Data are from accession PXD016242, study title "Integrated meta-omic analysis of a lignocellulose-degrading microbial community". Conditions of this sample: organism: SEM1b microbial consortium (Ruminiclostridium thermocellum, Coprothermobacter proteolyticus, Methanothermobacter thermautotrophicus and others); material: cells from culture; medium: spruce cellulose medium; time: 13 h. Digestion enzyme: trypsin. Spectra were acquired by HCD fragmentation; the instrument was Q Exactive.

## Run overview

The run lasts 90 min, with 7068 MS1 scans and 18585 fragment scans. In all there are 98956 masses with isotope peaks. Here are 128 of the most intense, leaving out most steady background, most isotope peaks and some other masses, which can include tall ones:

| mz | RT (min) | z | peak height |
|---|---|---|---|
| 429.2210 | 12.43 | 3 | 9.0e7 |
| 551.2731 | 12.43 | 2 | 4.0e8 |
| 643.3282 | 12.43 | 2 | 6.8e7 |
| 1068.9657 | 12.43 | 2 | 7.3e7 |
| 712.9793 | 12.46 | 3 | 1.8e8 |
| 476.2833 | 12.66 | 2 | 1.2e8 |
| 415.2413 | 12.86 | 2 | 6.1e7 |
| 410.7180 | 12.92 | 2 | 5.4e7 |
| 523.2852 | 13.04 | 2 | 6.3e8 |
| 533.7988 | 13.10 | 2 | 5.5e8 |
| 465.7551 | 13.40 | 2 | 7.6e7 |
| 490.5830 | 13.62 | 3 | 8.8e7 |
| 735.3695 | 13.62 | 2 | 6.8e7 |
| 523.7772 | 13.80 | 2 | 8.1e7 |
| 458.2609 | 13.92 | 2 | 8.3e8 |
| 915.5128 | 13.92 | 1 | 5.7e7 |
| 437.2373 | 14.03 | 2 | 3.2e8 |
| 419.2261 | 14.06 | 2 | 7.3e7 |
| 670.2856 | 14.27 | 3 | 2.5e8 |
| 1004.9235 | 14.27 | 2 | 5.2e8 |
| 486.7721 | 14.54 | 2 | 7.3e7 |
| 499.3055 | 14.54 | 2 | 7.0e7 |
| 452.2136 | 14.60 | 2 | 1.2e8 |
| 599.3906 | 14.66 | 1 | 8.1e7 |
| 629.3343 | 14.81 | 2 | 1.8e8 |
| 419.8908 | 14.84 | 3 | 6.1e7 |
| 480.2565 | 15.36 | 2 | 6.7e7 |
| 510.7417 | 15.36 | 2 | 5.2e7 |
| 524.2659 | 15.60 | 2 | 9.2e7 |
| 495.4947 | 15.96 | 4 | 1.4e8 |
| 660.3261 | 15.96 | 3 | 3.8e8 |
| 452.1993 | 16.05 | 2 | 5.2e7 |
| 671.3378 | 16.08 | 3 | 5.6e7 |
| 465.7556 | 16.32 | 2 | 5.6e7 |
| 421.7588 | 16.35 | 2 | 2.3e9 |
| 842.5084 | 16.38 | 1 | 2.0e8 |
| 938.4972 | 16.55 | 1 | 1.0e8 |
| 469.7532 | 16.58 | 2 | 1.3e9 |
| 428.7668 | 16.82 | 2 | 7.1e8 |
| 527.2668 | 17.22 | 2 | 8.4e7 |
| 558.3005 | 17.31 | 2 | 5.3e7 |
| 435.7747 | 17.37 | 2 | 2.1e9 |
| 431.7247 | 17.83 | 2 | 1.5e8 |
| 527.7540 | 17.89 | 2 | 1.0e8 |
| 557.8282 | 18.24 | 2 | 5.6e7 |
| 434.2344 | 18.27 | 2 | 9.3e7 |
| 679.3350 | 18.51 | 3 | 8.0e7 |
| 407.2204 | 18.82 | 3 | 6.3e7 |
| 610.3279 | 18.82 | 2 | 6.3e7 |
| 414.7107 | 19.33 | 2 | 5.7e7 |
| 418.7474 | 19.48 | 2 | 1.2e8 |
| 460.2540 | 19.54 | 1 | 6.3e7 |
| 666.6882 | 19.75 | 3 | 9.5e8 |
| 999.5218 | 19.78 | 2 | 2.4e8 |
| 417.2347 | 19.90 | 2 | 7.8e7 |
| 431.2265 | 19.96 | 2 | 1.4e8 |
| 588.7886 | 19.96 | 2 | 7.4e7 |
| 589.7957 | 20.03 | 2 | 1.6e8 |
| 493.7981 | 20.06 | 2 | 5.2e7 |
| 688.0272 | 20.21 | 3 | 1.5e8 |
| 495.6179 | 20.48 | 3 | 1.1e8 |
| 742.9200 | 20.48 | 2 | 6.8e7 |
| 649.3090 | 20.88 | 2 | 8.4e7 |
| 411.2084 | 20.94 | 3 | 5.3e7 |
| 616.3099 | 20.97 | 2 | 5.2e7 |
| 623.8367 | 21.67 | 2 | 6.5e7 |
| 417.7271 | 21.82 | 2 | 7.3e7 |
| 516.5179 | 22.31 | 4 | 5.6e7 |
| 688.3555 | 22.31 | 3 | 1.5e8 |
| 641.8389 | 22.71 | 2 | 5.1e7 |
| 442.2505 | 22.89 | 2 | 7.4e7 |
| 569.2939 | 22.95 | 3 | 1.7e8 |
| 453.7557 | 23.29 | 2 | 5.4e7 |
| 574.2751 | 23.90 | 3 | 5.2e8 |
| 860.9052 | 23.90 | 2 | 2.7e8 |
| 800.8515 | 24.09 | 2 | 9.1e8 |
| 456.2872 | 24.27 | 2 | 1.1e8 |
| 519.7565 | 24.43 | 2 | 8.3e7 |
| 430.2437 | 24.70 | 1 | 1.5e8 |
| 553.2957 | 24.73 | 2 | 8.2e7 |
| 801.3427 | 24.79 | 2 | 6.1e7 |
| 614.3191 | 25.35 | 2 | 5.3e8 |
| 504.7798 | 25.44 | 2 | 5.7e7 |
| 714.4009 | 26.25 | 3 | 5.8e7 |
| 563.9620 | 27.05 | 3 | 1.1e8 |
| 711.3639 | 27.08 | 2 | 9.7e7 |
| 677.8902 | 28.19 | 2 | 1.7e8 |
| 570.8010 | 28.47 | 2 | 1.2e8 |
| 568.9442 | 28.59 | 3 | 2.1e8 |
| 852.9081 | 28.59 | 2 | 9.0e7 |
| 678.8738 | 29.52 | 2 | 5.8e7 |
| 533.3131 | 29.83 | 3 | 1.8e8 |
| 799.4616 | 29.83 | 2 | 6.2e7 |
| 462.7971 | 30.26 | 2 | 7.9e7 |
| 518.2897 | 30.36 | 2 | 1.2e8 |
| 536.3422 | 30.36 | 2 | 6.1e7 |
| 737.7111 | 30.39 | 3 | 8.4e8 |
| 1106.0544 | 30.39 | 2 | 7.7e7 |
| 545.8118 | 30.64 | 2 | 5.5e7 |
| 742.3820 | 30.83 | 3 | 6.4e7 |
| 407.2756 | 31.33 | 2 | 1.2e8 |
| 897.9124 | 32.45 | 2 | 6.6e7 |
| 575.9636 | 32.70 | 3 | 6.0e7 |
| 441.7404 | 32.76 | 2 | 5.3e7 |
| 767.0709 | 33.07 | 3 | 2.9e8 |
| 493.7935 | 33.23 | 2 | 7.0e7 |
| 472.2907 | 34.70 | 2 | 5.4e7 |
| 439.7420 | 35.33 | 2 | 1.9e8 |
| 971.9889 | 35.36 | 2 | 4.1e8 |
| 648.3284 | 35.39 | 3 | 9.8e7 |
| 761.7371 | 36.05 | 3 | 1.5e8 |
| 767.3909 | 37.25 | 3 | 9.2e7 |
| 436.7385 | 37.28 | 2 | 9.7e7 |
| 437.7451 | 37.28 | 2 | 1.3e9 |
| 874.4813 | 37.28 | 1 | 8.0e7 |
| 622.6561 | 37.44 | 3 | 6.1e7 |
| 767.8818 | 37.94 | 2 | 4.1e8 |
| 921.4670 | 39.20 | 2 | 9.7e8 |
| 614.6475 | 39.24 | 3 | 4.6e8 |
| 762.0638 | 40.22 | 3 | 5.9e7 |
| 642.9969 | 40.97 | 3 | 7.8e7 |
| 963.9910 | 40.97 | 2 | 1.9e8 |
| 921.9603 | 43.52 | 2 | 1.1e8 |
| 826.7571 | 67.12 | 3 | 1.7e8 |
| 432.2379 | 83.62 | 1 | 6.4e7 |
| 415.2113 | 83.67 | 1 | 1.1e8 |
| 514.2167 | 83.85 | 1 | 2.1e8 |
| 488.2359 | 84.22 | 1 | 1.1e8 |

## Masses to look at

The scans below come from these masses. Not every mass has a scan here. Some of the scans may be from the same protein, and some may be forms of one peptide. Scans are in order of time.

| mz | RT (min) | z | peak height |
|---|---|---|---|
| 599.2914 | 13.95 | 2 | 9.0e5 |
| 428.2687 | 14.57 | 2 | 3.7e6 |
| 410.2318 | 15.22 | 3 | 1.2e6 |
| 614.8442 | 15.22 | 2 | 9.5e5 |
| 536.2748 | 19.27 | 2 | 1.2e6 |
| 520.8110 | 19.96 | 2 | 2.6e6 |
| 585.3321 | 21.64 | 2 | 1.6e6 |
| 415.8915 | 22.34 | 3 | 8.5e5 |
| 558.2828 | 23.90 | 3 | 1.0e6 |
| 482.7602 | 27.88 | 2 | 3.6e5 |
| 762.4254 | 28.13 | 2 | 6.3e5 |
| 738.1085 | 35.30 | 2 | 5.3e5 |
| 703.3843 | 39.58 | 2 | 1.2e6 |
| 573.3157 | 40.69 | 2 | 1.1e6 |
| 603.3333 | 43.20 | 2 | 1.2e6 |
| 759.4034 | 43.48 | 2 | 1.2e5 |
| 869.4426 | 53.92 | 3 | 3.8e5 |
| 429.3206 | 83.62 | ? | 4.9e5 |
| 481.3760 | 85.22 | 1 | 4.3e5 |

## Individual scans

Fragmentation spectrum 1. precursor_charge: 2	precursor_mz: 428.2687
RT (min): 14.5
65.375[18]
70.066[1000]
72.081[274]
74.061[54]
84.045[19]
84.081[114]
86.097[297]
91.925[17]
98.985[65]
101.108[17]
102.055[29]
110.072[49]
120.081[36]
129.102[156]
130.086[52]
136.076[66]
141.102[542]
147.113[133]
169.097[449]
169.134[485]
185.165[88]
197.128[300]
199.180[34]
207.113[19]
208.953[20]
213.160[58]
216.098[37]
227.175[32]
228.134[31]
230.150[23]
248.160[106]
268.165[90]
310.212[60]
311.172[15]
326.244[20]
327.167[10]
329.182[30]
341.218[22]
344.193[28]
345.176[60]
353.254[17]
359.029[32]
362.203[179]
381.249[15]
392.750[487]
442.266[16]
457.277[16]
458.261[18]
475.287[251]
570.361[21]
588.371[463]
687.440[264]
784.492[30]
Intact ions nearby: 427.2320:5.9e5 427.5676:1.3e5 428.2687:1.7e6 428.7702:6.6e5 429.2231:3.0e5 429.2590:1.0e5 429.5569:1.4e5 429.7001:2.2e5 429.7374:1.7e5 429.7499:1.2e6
Ranked matches: {"APVIINTK": "99%"}
Source protein: Flagellar assembly factor FliW (fliW, A3DHL3, Acetivibrio thermocellus)
Assignments: {"imm. P": 70.066, "a2": 141.102, "y7++": 392.750, "internal PV-CO": 169.134, "y5": 588.371, "b2": 169.097, "internal PV": 197.128, "imm. L/I": 86.097, "imm. V": 72.081, "y6": 687.440, "y4": 475.287, "y3": 362.203, "y1-H2O": 129.102, "y1": 147.113, "imm. K-NH3": 84.081, "y2": 248.160, "b3": 268.165, "internal VI-CO": 185.165, "internal PVI": 310.212, "y3-NH3": 345.176, "internal VI": 213.160, "imm. T": 74.061, "y1-NH3": 130.086, "internal NT": 216.098, "internal II-CO": 199.180, "internal II": 227.175, "internal IN": 228.134, "internal INT": 329.182, "y7": 784.492, "y3-H2O": 344.193, "y2-H2O": 230.150, "internal IIN": 341.218, "y5-H2O": 570.361, "internal VII": 326.244, "y4-NH3": 458.261, "a4": 353.254, "imm. K": 101.108, "internal IINT": 442.266, "y4-H2O": 457.277, "b4": 381.249, "internal INT-H2O": 311.172}

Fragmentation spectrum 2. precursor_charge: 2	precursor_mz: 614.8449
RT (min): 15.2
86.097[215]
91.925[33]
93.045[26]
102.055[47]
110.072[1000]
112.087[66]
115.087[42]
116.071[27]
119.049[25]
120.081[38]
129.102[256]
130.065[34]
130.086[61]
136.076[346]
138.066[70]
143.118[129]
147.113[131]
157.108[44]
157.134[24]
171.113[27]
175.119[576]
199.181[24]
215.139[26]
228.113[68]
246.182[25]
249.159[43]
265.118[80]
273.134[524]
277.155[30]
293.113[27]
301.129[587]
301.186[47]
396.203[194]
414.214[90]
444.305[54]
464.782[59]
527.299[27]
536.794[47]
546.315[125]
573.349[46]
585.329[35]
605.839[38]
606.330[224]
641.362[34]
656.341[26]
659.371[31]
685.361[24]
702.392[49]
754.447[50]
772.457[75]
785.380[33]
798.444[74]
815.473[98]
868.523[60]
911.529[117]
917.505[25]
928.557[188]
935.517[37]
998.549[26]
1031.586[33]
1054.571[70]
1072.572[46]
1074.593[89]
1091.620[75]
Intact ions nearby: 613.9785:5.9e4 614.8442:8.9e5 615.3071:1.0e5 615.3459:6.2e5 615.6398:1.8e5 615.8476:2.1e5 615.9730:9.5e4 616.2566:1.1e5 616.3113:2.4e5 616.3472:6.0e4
Ranked matches: {"HYIIEELRR": "99%"}
Source protein: Flagellar assembly factor FliW (fliW, A3DHL3, Acetivibrio thermocellus)
Assignments: {"imm. H": 110.072, "b2": 301.129, "y1": 175.119, "a2": 273.134, "imm. Y": 136.076, "parent-NH3++": 606.330, "imm. L/I": 86.097, "b3-H2O": 396.203, "y7": 928.557, "y8++": 546.315, "y7-NH3": 911.529, "y6": 815.473, "b3": 414.214, "y8-NH3": 1074.593, "y8": 1091.620, "y6-NH3": 798.444, "b8": 1054.571, "imm. R-NH3": 112.087, "y7++": 464.782, "y3": 444.305, "y5": 702.392, "imm. E": 102.055, "y4": 573.349, "y1-H2O": 157.108, "internal YI-CO": 249.159, "parent-H2O++": 605.839, "b6": 785.380, "internal YI": 277.155, "b4": 527.299, "b5": 656.341, "y5-NH3": 685.361}

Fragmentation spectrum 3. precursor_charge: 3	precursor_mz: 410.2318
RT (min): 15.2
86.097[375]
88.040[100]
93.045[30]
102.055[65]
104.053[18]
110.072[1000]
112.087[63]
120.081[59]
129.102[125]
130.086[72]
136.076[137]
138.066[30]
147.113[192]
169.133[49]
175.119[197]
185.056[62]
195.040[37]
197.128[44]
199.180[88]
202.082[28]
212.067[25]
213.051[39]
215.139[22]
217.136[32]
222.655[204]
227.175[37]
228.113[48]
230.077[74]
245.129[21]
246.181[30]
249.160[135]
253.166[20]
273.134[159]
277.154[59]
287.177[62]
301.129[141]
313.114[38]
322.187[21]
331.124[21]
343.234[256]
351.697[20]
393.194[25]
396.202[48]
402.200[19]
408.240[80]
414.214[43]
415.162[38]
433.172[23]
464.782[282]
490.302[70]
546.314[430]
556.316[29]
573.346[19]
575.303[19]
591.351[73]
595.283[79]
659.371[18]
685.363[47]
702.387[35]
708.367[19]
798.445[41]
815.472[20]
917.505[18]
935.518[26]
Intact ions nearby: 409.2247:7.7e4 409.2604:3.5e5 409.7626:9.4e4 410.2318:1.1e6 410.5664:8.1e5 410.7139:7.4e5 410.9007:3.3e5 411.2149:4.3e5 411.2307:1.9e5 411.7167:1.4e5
Same neutral mass as scan 2, at another charge and at about the same time. The peaks in common include that scan's b2, b3, y1, y4, y5, y6, y7++ and y8++.
Ranked matches: {"HYIIEELRR": "99%"}
Source protein: Flagellar assembly factor FliW (fliW, A3DHL3, Acetivibrio thermocellus)
Assignments: {"imm. H": 110.072, "y8++": 546.314, "imm. L/I": 86.097, "y7++": 464.782, "y3++": 222.655, "y1": 175.119, "a2": 273.134, "b2": 301.129, "imm. Y": 136.076, "internal YI-CO": 249.160, "internal II-CO": 199.180, "y6++": 408.240, "imm. E": 102.055, "imm. R-NH3": 112.087, "y4++": 287.177, "internal YI": 277.154, "b3-H2O": 396.202, "y5-NH3": 685.363, "b3": 414.214, "y6-NH3": 798.445, "internal II": 227.175, "y5": 702.387, "y4-NH3": 556.316, "b6++": 393.194, "y6": 815.472, "y5++": 351.697, "y4": 573.346}

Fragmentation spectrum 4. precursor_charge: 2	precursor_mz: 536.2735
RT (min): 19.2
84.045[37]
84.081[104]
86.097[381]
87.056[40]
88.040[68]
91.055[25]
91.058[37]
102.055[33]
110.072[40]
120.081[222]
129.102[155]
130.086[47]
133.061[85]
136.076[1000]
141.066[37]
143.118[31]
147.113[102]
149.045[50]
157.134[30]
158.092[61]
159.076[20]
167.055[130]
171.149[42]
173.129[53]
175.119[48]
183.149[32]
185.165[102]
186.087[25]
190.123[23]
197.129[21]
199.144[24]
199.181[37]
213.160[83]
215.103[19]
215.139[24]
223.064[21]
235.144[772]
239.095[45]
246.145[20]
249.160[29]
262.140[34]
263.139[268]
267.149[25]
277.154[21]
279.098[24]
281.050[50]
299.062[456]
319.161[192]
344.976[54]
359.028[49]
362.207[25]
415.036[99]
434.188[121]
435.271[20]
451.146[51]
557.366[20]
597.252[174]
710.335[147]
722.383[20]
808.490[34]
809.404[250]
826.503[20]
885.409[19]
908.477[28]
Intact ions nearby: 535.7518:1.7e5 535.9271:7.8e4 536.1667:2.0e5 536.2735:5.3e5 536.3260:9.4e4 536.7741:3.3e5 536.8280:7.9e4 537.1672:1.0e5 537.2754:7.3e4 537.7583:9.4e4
Ranked matches: {"YVVLYDGDK": "99%"}
Source protein: Flagellar assembly factor FliW (fliW, A3DHL3, Acetivibrio thermocellus)
Assignments: {"imm. Y": 136.076, "a2": 235.144, "imm. L/I": 86.097, "b2": 263.139, "y7": 809.404, "y3": 319.161, "y5": 597.252, "y1-H2O": 129.102, "y6": 710.335, "y4": 434.188, "imm. K-NH3": 84.081, "internal VL-CO": 185.165, "y1": 147.113, "internal VL": 213.160, "imm. D": 88.040, "internal YDGD": 451.146, "y1-NH3": 130.086, "internal VV-CO": 171.149, "y2": 262.140, "internal LY-CO": 249.160, "y8": 908.477, "b3": 362.207, "internal VV": 199.144, "internal YD": 279.098, "internal LY": 277.154}

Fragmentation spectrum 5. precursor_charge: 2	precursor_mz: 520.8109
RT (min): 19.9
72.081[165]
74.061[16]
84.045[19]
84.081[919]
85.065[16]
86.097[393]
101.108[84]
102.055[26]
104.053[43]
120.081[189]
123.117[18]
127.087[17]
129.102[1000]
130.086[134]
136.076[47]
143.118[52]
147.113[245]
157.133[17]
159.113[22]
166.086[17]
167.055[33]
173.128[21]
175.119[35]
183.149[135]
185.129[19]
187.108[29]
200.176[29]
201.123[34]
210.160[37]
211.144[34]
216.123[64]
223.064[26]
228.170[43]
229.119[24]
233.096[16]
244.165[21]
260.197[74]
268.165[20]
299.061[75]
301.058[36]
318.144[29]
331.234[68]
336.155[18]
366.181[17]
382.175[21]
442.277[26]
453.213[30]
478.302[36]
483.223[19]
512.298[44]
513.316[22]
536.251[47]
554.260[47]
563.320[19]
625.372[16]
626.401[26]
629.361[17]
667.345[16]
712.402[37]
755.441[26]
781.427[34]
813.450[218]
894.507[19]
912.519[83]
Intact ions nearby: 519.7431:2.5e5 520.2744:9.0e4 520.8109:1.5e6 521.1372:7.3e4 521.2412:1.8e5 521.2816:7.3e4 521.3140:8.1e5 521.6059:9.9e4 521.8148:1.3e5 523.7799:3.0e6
Ranked matches: {"YATFVKAIK": "70%"}
Source protein: Fructose-bisphosphate aldolase, class II (SAMN05660923_00341, A0A1H2REC3, Tepidimicrobium xylanilyticum), if the peptide is right
Assignments: {"y1-H2O": 129.102, "imm. K-NH3": 84.081, "imm. L/I": 86.097, "y1": 147.113, "imm. F": 120.081, "imm. V": 72.081, "y1-NH3": 130.086, "imm. K": 101.108, "y2": 260.197, "y3": 331.234, "imm. Y": 136.076, "parent-NH3++": 512.298, "b7": 781.427, "b3-H2O": 318.144, "b4": 483.223, "b8": 894.507, "b3": 336.155, "imm. T": 74.061}

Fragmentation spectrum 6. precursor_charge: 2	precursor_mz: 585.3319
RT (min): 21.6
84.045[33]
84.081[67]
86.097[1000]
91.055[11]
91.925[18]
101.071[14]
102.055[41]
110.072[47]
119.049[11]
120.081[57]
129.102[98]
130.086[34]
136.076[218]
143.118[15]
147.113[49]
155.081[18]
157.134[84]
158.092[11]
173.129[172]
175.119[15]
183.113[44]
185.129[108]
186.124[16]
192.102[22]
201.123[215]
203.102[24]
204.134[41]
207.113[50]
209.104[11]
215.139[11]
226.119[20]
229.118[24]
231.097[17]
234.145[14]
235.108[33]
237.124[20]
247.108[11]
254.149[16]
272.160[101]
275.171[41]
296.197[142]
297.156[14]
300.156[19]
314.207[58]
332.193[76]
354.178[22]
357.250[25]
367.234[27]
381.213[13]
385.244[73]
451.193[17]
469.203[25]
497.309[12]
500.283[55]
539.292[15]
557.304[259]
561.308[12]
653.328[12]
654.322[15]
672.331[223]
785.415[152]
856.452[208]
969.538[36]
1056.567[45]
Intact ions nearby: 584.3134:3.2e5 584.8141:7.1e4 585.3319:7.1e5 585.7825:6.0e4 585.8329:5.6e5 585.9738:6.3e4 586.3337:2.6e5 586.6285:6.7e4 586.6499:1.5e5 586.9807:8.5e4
Ranked matches: {"ISIAIDGPAGAGK": "99%"}
Source protein: Cytidylate kinase (cmk, A3DDB8, Acetivibrio thermocellus)
Assignments: {"imm. L/I": 86.097, "y7": 557.304, "y8": 672.331, "b2": 201.123, "y10": 856.452, "a2": 173.129, "y9": 785.415, "b3-H2O": 296.197, "internal IA": 185.129, "internal SIA": 272.160, "y1-H2O": 129.102, "internal IA-CO": 157.134, "y4": 332.193, "b4": 385.244, "imm. K-NH3": 84.081, "b3": 314.207, "y6": 500.283, "y1": 147.113, "y12": 1056.567, "b2-H2O": 183.113, "y2": 204.134, "y3": 275.171, "y11": 969.538, "y1-NH3": 130.086, "b4-H2O": 367.234, "a4": 357.250, "internal ID": 229.118, "internal PAGAG": 354.178, "internal GPA": 226.119, "internal AID": 300.156, "internal GP": 155.081, "y2-H2O": 186.124, "internal SIA-H2O": 254.149, "y8-H2O": 654.322, "internal PAGA": 297.156}

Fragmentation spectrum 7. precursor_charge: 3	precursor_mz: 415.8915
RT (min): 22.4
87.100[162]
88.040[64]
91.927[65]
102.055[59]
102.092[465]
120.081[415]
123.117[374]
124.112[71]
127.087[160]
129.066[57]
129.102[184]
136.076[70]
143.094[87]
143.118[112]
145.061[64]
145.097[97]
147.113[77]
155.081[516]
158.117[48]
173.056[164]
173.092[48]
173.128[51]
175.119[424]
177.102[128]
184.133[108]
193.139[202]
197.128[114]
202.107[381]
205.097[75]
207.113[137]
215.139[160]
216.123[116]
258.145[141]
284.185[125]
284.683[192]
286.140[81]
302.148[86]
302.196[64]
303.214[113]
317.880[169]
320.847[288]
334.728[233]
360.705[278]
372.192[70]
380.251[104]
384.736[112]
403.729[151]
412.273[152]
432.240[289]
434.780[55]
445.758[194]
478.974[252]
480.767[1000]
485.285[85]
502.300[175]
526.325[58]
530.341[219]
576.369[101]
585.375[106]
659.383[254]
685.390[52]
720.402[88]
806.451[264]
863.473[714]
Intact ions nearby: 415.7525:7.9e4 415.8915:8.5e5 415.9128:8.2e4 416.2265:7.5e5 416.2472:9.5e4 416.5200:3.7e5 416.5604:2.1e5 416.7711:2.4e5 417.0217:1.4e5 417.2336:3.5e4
Ranked matches: {"DGIPGFENLKR": "99%"}
Source protein: Flagellar assembly factor FliW (fliW, A3DHL3, Acetivibrio thermocellus)
Assignments: {"y8++": 480.767, "y7": 863.473, "y1": 175.119, "imm. F": 120.081, "y7++": 432.240, "y8+++": 320.847, "y6": 806.451, "y5": 659.383, "y4": 530.341, "b2": 173.056, "y6++": 403.729, "a3": 258.145, "y2": 303.214, "internal PGF": 302.148, "b3": 286.140, "a1": 88.040, "a2": 145.061, "imm. E": 102.055}

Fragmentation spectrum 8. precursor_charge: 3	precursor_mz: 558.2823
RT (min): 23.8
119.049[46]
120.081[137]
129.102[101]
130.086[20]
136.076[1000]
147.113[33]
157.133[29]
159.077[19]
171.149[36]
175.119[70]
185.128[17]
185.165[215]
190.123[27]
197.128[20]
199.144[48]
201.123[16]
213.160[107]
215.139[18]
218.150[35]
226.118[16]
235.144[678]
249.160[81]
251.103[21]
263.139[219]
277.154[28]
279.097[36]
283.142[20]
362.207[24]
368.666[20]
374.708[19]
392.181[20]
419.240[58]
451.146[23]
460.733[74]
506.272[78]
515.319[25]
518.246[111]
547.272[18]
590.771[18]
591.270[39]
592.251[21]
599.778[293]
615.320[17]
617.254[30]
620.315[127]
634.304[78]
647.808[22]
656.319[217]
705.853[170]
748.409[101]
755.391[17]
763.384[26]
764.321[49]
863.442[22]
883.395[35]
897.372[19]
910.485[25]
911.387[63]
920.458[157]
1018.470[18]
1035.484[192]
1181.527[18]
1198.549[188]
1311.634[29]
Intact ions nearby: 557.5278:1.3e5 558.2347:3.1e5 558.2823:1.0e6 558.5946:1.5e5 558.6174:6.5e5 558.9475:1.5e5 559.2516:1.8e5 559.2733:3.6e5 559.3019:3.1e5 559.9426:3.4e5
Against scan 4, this peptide measures about 601.29 Da heavier. The peaks in common include scan 4's b2 and b3. Moved by the same mass: that scan's y1 to 748.409 (y6 here), y2 to 863.442 (y7 here), y3 to 920.458 (y8 here), y4 to 1035.484 (y9 here), y5 to 1198.549 (y10 here).
Ranked matches: {"YVVLYDGDKNSPFR": "99%"}
Source protein: Flagellar assembly factor FliW (fliW, A3DHL3, Acetivibrio thermocellus)
Assignments: {"imm. Y": 136.076, "a2": 235.144, "y10++": 599.778, "b2": 263.139, "y11++": 656.319, "internal VL-CO": 185.165, "y9": 1035.484, "y10": 1198.549, "y12++": 705.853, "y8": 920.458, "imm. F": 120.081, "y5": 620.315, "y9++": 518.246, "internal VL": 213.160, "y6": 748.409, "internal LY-CO": 249.160, "y4": 506.272, "y8++": 460.733, "y1": 175.119, "y3": 419.240, "internal VV": 199.144, "y10-NH3++": 591.270, "internal YD": 279.097, "internal VV-CO": 171.149, "y11": 1311.634, "internal LY": 277.154, "b3": 362.207, "internal YDGD": 451.146, "y7": 863.442, "y11-NH3++": 647.808, "internal YD-CO": 251.103, "internal LYD": 392.181, "y6++": 374.708, "y10-H2O++": 590.771, "y10-NH3": 1181.527, "y13++": 755.391}
Probable co-eluting peptide: DTERDFFMSAEEAK (3+), giving y1 147.113, y2 218.150, y5 547.272, b5 617.254, y6 634.304, b6 764.321, b7 911.387

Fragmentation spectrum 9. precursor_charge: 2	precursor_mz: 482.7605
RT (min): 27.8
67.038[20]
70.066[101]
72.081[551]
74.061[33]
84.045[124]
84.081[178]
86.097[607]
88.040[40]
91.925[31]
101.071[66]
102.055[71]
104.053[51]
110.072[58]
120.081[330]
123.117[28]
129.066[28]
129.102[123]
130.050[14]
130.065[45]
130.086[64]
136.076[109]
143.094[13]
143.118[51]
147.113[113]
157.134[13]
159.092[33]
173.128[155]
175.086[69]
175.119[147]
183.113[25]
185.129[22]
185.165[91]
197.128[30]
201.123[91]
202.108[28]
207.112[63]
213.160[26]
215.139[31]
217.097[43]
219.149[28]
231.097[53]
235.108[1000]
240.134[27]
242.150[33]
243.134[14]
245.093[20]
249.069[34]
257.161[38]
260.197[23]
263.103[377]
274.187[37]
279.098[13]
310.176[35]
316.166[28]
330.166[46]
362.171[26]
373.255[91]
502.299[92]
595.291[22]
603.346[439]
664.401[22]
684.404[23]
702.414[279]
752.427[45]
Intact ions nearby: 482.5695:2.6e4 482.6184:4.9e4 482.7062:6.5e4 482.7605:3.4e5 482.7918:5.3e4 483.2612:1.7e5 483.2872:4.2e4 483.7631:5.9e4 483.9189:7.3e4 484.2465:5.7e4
Ranked matches: {"DFVTEVVR": "99%"}
Source protein: Fructose-1,6-bisphosphate aldolase, class II (fba, B5Y768, Coprothermobacter proteolyticus)
Assignments: {"a2": 235.108, "imm. V": 72.081, "y5": 603.346, "b2": 263.103, "imm. F": 120.081, "y6": 702.414, "internal VT-CO": 173.128, "y1": 175.119, "imm. E-H2O": 84.045, "y4": 502.299, "y3": 373.255, "internal VT": 201.123, "imm. E": 102.055, "internal TE": 231.097, "internal VTE": 330.166, "a1": 88.040, "y2-NH3": 257.161, "y2": 274.187, "imm. T": 74.061, "b3": 362.171, "internal VT-H2O": 183.113, "y6-H2O": 684.404, "b2-H2O": 245.093}

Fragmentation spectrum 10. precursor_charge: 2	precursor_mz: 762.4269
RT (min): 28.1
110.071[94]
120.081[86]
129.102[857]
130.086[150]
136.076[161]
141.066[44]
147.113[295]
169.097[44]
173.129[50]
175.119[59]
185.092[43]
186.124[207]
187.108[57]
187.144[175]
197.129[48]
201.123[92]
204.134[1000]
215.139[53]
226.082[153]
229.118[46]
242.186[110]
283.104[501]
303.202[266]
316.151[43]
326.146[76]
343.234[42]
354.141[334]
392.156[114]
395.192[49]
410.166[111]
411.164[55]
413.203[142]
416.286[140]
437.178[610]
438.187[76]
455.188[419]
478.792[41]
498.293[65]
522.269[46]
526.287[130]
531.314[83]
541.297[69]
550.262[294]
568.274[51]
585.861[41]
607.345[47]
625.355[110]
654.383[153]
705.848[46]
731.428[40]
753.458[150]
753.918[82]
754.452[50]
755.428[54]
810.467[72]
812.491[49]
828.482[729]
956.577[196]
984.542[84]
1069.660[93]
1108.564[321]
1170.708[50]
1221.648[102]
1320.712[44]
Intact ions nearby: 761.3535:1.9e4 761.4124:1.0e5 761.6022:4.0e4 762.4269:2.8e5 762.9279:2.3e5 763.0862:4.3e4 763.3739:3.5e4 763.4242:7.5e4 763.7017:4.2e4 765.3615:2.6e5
Ranked matches: none found

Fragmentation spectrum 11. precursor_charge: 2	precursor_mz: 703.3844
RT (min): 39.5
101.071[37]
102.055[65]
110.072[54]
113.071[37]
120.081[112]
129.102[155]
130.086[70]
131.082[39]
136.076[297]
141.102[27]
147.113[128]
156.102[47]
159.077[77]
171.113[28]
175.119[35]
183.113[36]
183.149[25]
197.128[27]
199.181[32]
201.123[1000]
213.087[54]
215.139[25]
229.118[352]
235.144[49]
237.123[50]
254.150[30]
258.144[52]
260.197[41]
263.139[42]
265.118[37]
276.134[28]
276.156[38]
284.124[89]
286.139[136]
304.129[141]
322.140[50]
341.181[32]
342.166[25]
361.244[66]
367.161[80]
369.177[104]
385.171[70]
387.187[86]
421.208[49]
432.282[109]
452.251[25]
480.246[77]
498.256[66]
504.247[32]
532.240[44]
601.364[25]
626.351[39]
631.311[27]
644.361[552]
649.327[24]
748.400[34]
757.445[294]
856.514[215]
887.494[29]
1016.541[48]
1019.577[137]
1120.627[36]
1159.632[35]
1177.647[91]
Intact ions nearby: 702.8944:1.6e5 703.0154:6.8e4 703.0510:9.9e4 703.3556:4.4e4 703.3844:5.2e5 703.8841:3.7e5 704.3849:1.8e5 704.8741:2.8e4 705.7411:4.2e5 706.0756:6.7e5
Ranked matches: {"DIGTYVLPDATLK": "99%"}
Source protein: Cytidylate kinase (cmk, A3DDB8, Acetivibrio thermocellus)
Assignments: {"a2": 201.123, "y6": 644.361, "b2": 229.118, "imm. Y": 136.076, "y7": 757.445, "y8": 856.514, "y1-H2O": 129.102, "internal GTY-H2O": 304.129, "y9": 1019.577, "b3": 286.139, "y1": 147.113, "y4": 432.282, "b4-H2O": 369.177, "y11": 1177.647, "internal PDA": 284.124, "b4": 387.187, "internal GT": 159.077, "y1-NH3": 130.086, "internal PDAT": 385.171, "internal PDATL": 498.256, "y3": 361.244, "internal PD": 213.087, "a3": 258.144, "internal TY-CO": 237.123, "internal GTY": 322.140, "internal GTYV": 421.208, "internal YV-CO": 235.144, "b5-H2O": 532.240, "internal YV": 263.139, "y2": 260.197, "y6-H2O": 626.351, "internal GT-CO": 131.082, "internal TY": 265.118, "y10": 1120.627, "y11-H2O": 1159.632, "internal IG": 171.113, "b6-H2O": 631.311, "internal TL-H2O": 197.128, "internal TL": 215.139}

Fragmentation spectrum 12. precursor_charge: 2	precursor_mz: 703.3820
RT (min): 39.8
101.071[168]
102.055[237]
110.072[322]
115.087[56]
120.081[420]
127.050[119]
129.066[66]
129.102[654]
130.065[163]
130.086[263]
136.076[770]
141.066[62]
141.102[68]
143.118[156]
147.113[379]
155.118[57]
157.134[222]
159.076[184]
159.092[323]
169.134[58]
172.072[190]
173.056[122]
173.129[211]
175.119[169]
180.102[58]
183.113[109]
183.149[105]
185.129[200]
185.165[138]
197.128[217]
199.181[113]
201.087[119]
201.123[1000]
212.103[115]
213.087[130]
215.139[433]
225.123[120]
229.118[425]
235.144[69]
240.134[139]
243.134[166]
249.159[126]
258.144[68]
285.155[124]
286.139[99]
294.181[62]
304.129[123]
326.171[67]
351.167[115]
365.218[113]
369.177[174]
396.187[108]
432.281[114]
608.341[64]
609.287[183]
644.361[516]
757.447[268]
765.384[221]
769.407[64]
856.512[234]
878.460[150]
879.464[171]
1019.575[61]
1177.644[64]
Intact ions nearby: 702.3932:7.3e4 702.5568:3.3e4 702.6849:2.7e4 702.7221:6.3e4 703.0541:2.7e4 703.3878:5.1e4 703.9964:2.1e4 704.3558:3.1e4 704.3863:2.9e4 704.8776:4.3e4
Same precursor as scan 11 and at about the same time. The peaks in common include that scan's b3, y1, y4, y6, y7, y8, y9 and y11.
Ranked matches: {"DIGTYVLPDATLK": "99%"}
Source protein: Cytidylate kinase (cmk, A3DDB8, Acetivibrio thermocellus)
Assignments: {"a2": 201.123, "imm. Y": 136.076, "y1-H2O": 129.102, "y6": 644.361, "b2": 229.118, "y1": 147.113, "y7": 757.447, "y1-NH3": 130.086, "y8": 856.512, "b4-H2O": 369.177, "y4": 432.281, "b3": 286.139, "a3": 258.144, "internal LPD": 326.171, "y11": 1177.644, "y9": 1019.575}

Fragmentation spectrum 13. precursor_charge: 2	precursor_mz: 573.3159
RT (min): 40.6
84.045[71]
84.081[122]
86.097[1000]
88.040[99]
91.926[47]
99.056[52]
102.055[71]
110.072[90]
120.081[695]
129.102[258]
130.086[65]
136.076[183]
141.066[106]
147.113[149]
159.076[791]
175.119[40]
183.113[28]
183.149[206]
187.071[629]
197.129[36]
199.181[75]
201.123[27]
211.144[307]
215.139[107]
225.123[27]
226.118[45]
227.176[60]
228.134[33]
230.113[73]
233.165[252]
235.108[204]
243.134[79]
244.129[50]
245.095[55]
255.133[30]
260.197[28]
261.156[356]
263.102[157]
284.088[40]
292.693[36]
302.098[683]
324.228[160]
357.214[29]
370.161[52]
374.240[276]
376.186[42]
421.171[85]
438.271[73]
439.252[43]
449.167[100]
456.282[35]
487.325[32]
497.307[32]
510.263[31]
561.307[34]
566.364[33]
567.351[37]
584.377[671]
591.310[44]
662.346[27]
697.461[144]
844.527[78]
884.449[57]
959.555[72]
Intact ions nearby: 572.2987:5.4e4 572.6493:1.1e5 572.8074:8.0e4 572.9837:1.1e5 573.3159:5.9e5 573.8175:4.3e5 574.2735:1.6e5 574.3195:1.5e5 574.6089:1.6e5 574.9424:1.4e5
Ranked matches: {"DADFLPIINK": "99%"}
Source protein: TIGR00288 family NYN domain-containing protein (DNK57_00120, A0A842YIH6, Methanothermobacter thermautotrophicus)
Assignments: {"imm. L/I": 86.097, "a2": 159.076, "imm. F": 120.081, "b3": 302.098, "y5": 584.377, "b2": 187.071, "y2": 261.156, "internal LP": 211.144, "y3": 374.240, "y1-H2O": 129.102, "internal LP-CO": 183.149, "internal DF-CO": 235.108, "internal LPI": 324.228, "internal DF": 263.102, "y1": 147.113, "y6": 697.461, "imm. K-NH3": 84.081, "b4": 449.167, "a1": 88.040, "a4": 421.171, "y7": 844.527, "internal II-CO": 199.181, "internal PIIN": 438.271, "y8": 959.555, "y1-NH3": 130.086, "internal II": 227.176, "y2-NH3": 244.129, "internal DFL": 376.186, "b3-H2O": 284.088, "y5-NH3": 567.351, "y5++": 292.693, "internal IN": 228.134, "y4": 487.325, "y3-NH3": 357.214}

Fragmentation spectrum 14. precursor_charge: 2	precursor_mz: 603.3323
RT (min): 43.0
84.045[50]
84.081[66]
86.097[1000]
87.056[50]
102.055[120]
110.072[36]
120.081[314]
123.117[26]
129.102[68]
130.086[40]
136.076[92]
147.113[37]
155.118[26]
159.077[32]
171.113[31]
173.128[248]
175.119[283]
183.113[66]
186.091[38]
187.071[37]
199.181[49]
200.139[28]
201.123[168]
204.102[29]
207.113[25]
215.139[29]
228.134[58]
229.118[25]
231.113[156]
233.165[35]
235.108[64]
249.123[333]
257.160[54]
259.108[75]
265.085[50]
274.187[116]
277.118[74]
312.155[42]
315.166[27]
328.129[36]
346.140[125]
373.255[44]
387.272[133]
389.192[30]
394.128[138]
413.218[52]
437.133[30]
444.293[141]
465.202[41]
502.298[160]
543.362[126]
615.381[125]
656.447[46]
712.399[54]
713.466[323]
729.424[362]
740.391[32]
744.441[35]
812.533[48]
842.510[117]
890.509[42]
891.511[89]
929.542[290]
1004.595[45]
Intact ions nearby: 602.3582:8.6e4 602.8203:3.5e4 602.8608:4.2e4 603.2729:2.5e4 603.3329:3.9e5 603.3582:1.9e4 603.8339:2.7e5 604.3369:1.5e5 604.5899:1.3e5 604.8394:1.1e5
Ranked matches: {"EFSLNLDLVR": "99%"}
Source protein: TIGR00288 family NYN domain-containing protein (DNK57_00120, A0A842YIH6, Methanothermobacter thermautotrophicus)
Assignments: {"imm. L/I": 86.097, "y6": 729.424, "a2": 249.123, "imm. F": 120.081, "y8": 929.542, "y1": 175.119, "internal SL-CO": 173.128, "internal SL": 201.123, "y4": 502.298, "y3": 387.272, "b3-H2O": 346.140, "y5": 615.381, "a1": 102.055, "y7": 842.510, "y2": 274.187, "b2-H2O": 259.108, "b2": 277.118, "internal SL-H2O": 183.113, "internal FS": 235.108, "internal LN": 228.134, "y2-NH3": 257.160, "y6-NH3": 712.399, "imm. N": 87.056, "imm. E-H2O": 84.045, "internal LN-CO": 200.139, "internal SLN": 315.166, "internal LD": 229.118, "internal FS-CO": 207.113}

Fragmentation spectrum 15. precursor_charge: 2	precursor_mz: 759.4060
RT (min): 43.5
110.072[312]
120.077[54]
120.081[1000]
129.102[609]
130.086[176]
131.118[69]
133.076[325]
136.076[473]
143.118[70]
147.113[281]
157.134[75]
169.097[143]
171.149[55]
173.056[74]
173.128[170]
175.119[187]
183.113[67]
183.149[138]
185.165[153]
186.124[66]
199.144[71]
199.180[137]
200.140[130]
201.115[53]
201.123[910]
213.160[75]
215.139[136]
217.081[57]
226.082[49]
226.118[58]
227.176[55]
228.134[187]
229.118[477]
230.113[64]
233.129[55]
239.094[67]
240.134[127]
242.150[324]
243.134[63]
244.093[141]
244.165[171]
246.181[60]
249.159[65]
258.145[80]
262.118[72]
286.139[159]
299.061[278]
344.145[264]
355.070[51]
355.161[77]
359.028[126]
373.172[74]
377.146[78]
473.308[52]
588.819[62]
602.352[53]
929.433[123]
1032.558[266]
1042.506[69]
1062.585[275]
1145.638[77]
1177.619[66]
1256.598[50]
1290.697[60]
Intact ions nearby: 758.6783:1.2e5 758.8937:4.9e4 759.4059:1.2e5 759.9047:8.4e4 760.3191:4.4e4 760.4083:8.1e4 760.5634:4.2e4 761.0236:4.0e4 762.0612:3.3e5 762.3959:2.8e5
Ranked matches: {"DIGSLSEETLNIVK": "90%"}
Source protein: GumN family protein (Cthe_2676, A3DIU6, Acetivibrio thermocellus)
Assignments: {"a2": 201.123, "y1-H2O": 129.102, "b2": 229.118, "y1": 147.113, "y9": 1032.558, "y1-NH3": 130.086, "b3": 286.139, "a3": 258.145, "b4-H2O": 355.161, "y10": 1145.638, "b4": 373.172, "y2": 246.181, "y4": 473.308}

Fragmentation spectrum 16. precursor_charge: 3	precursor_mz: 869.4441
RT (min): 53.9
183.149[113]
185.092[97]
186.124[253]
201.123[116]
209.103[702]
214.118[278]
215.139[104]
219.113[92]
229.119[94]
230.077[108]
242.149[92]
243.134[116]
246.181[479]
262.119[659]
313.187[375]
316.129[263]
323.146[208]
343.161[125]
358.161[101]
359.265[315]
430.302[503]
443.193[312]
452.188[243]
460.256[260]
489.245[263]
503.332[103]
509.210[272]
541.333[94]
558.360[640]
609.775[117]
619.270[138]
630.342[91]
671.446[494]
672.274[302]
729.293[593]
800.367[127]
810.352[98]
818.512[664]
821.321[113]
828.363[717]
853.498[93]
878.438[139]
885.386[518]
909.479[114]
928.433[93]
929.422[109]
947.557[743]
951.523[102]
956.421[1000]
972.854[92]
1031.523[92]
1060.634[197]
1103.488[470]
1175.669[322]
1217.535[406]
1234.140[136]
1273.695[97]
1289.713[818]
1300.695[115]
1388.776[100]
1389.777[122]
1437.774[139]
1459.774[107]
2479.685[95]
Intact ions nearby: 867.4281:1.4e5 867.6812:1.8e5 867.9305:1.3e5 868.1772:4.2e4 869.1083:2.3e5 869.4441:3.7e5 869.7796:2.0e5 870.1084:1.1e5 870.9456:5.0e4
Ranked matches: {"AHNEGYGVGAFNVNDLEFIQAIVK selected as M+1": "99%"}
Source protein: Fructose-1,6-bisphosphate aldolase, class II (fba, B5Y768, Coprothermobacter proteolyticus)
Assignments: {"b10": 956.421, "y11": 1289.713, "y8": 947.557, "b8": 828.363, "b2": 209.103, "y7": 818.512, "internal FN": 262.119, "y5": 558.360, "b7": 729.293, "b9": 885.386, "y4": 430.302, "y6": 671.446, "y2": 246.181, "b11": 1103.488, "b12": 1217.535, "internal IQA": 313.187, "y10": 1175.669, "y3": 359.265, "b9++": 443.193, "b6": 672.274, "internal NV": 214.118, "b5": 509.210, "internal FIQA": 460.256, "internal NV-CO": 186.124, "b4": 452.188, "b3": 323.146, "y9": 1060.634, "a8": 800.367, "internal NDL": 343.161, "y12 M+1": 1389.777, "internal DL-CO": 201.123, "internal LE": 243.134, "internal ND": 230.077, "internal LE-CO": 215.139, "internal DLE": 358.161, "y12": 1388.776, "b8-H2O": 810.352, "internal DL": 229.119, "y5-NH3": 541.333, "a10": 928.433, "internal IQ": 242.149, "internal AF": 219.113}

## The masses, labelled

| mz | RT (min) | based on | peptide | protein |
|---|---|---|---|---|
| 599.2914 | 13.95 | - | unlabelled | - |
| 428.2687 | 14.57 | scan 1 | APVIINTK | fliW |
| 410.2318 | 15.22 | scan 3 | HYIIEELRR | fliW |
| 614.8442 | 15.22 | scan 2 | HYIIEELRR | fliW |
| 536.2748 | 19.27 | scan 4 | YVVLYDGDK | fliW |
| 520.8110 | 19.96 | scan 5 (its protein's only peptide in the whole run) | YATFVKAIK (uncertain) | Fructose-bisphosphate aldolase, class II (A0A1H2REC3), if the peptide is right (rests on one peptide) |
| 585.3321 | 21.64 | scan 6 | ISIAIDGPAGAGK | cmk |
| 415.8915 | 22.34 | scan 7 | DGIPGFENLKR | fliW |
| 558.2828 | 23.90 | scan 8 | YVVLYDGDKNSPFR | fliW |
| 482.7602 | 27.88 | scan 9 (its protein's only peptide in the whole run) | DFVTEVVR | fba (rests on one peptide) |
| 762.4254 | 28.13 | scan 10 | unlabelled | - |
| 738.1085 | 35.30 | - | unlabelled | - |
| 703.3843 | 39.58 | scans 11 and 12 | DIGTYVLPDATLK | cmk |
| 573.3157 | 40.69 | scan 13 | DADFLPIINK | TIGR00288 family NYN domain-containing protein (A0A842YIH6) |
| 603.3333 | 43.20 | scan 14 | EFSLNLDLVR | TIGR00288 family NYN domain-containing protein (A0A842YIH6) |
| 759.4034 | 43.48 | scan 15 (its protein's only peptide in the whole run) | DIGSLSEETLNIVK | GumN family protein (A3DIU6) (rests on one peptide) |
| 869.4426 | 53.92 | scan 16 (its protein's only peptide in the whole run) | AHNEGYGVGAFNVNDLEFIQAIVK selected as M+1 | fba (rests on one peptide) |
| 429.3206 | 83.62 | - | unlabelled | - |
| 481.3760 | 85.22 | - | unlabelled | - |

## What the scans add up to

- Scans 1, 2, 3, 4, 7 and 8: 5 peptides of Flagellar assembly factor FliW (fliW, A3DHL3, Acetivibrio thermocellus). These scans cover residues 23-47, 112-119 and 137-145 of its 159 residues.
- Scans 6, 11 and 12: 2 peptides of Cytidylate kinase (cmk, A3DDB8, Acetivibrio thermocellus). These scans cover residues 7-19 and 133-145 of its 227 residues.
- Scans 9 and 16: 2 peptides of Fructose-1,6-bisphosphate aldolase, class II (fba, B5Y768, Coprothermobacter proteolyticus). These scans cover residues 22-45 and 302-309 of its 321 residues.
- Scans 13 and 14: 2 peptides of TIGR00288 family NYN domain-containing protein (DNK57_00120, A0A842YIH6, Methanothermobacter thermautotrophicus). These scans cover residues 39-48 and 116-125 of its 171 residues.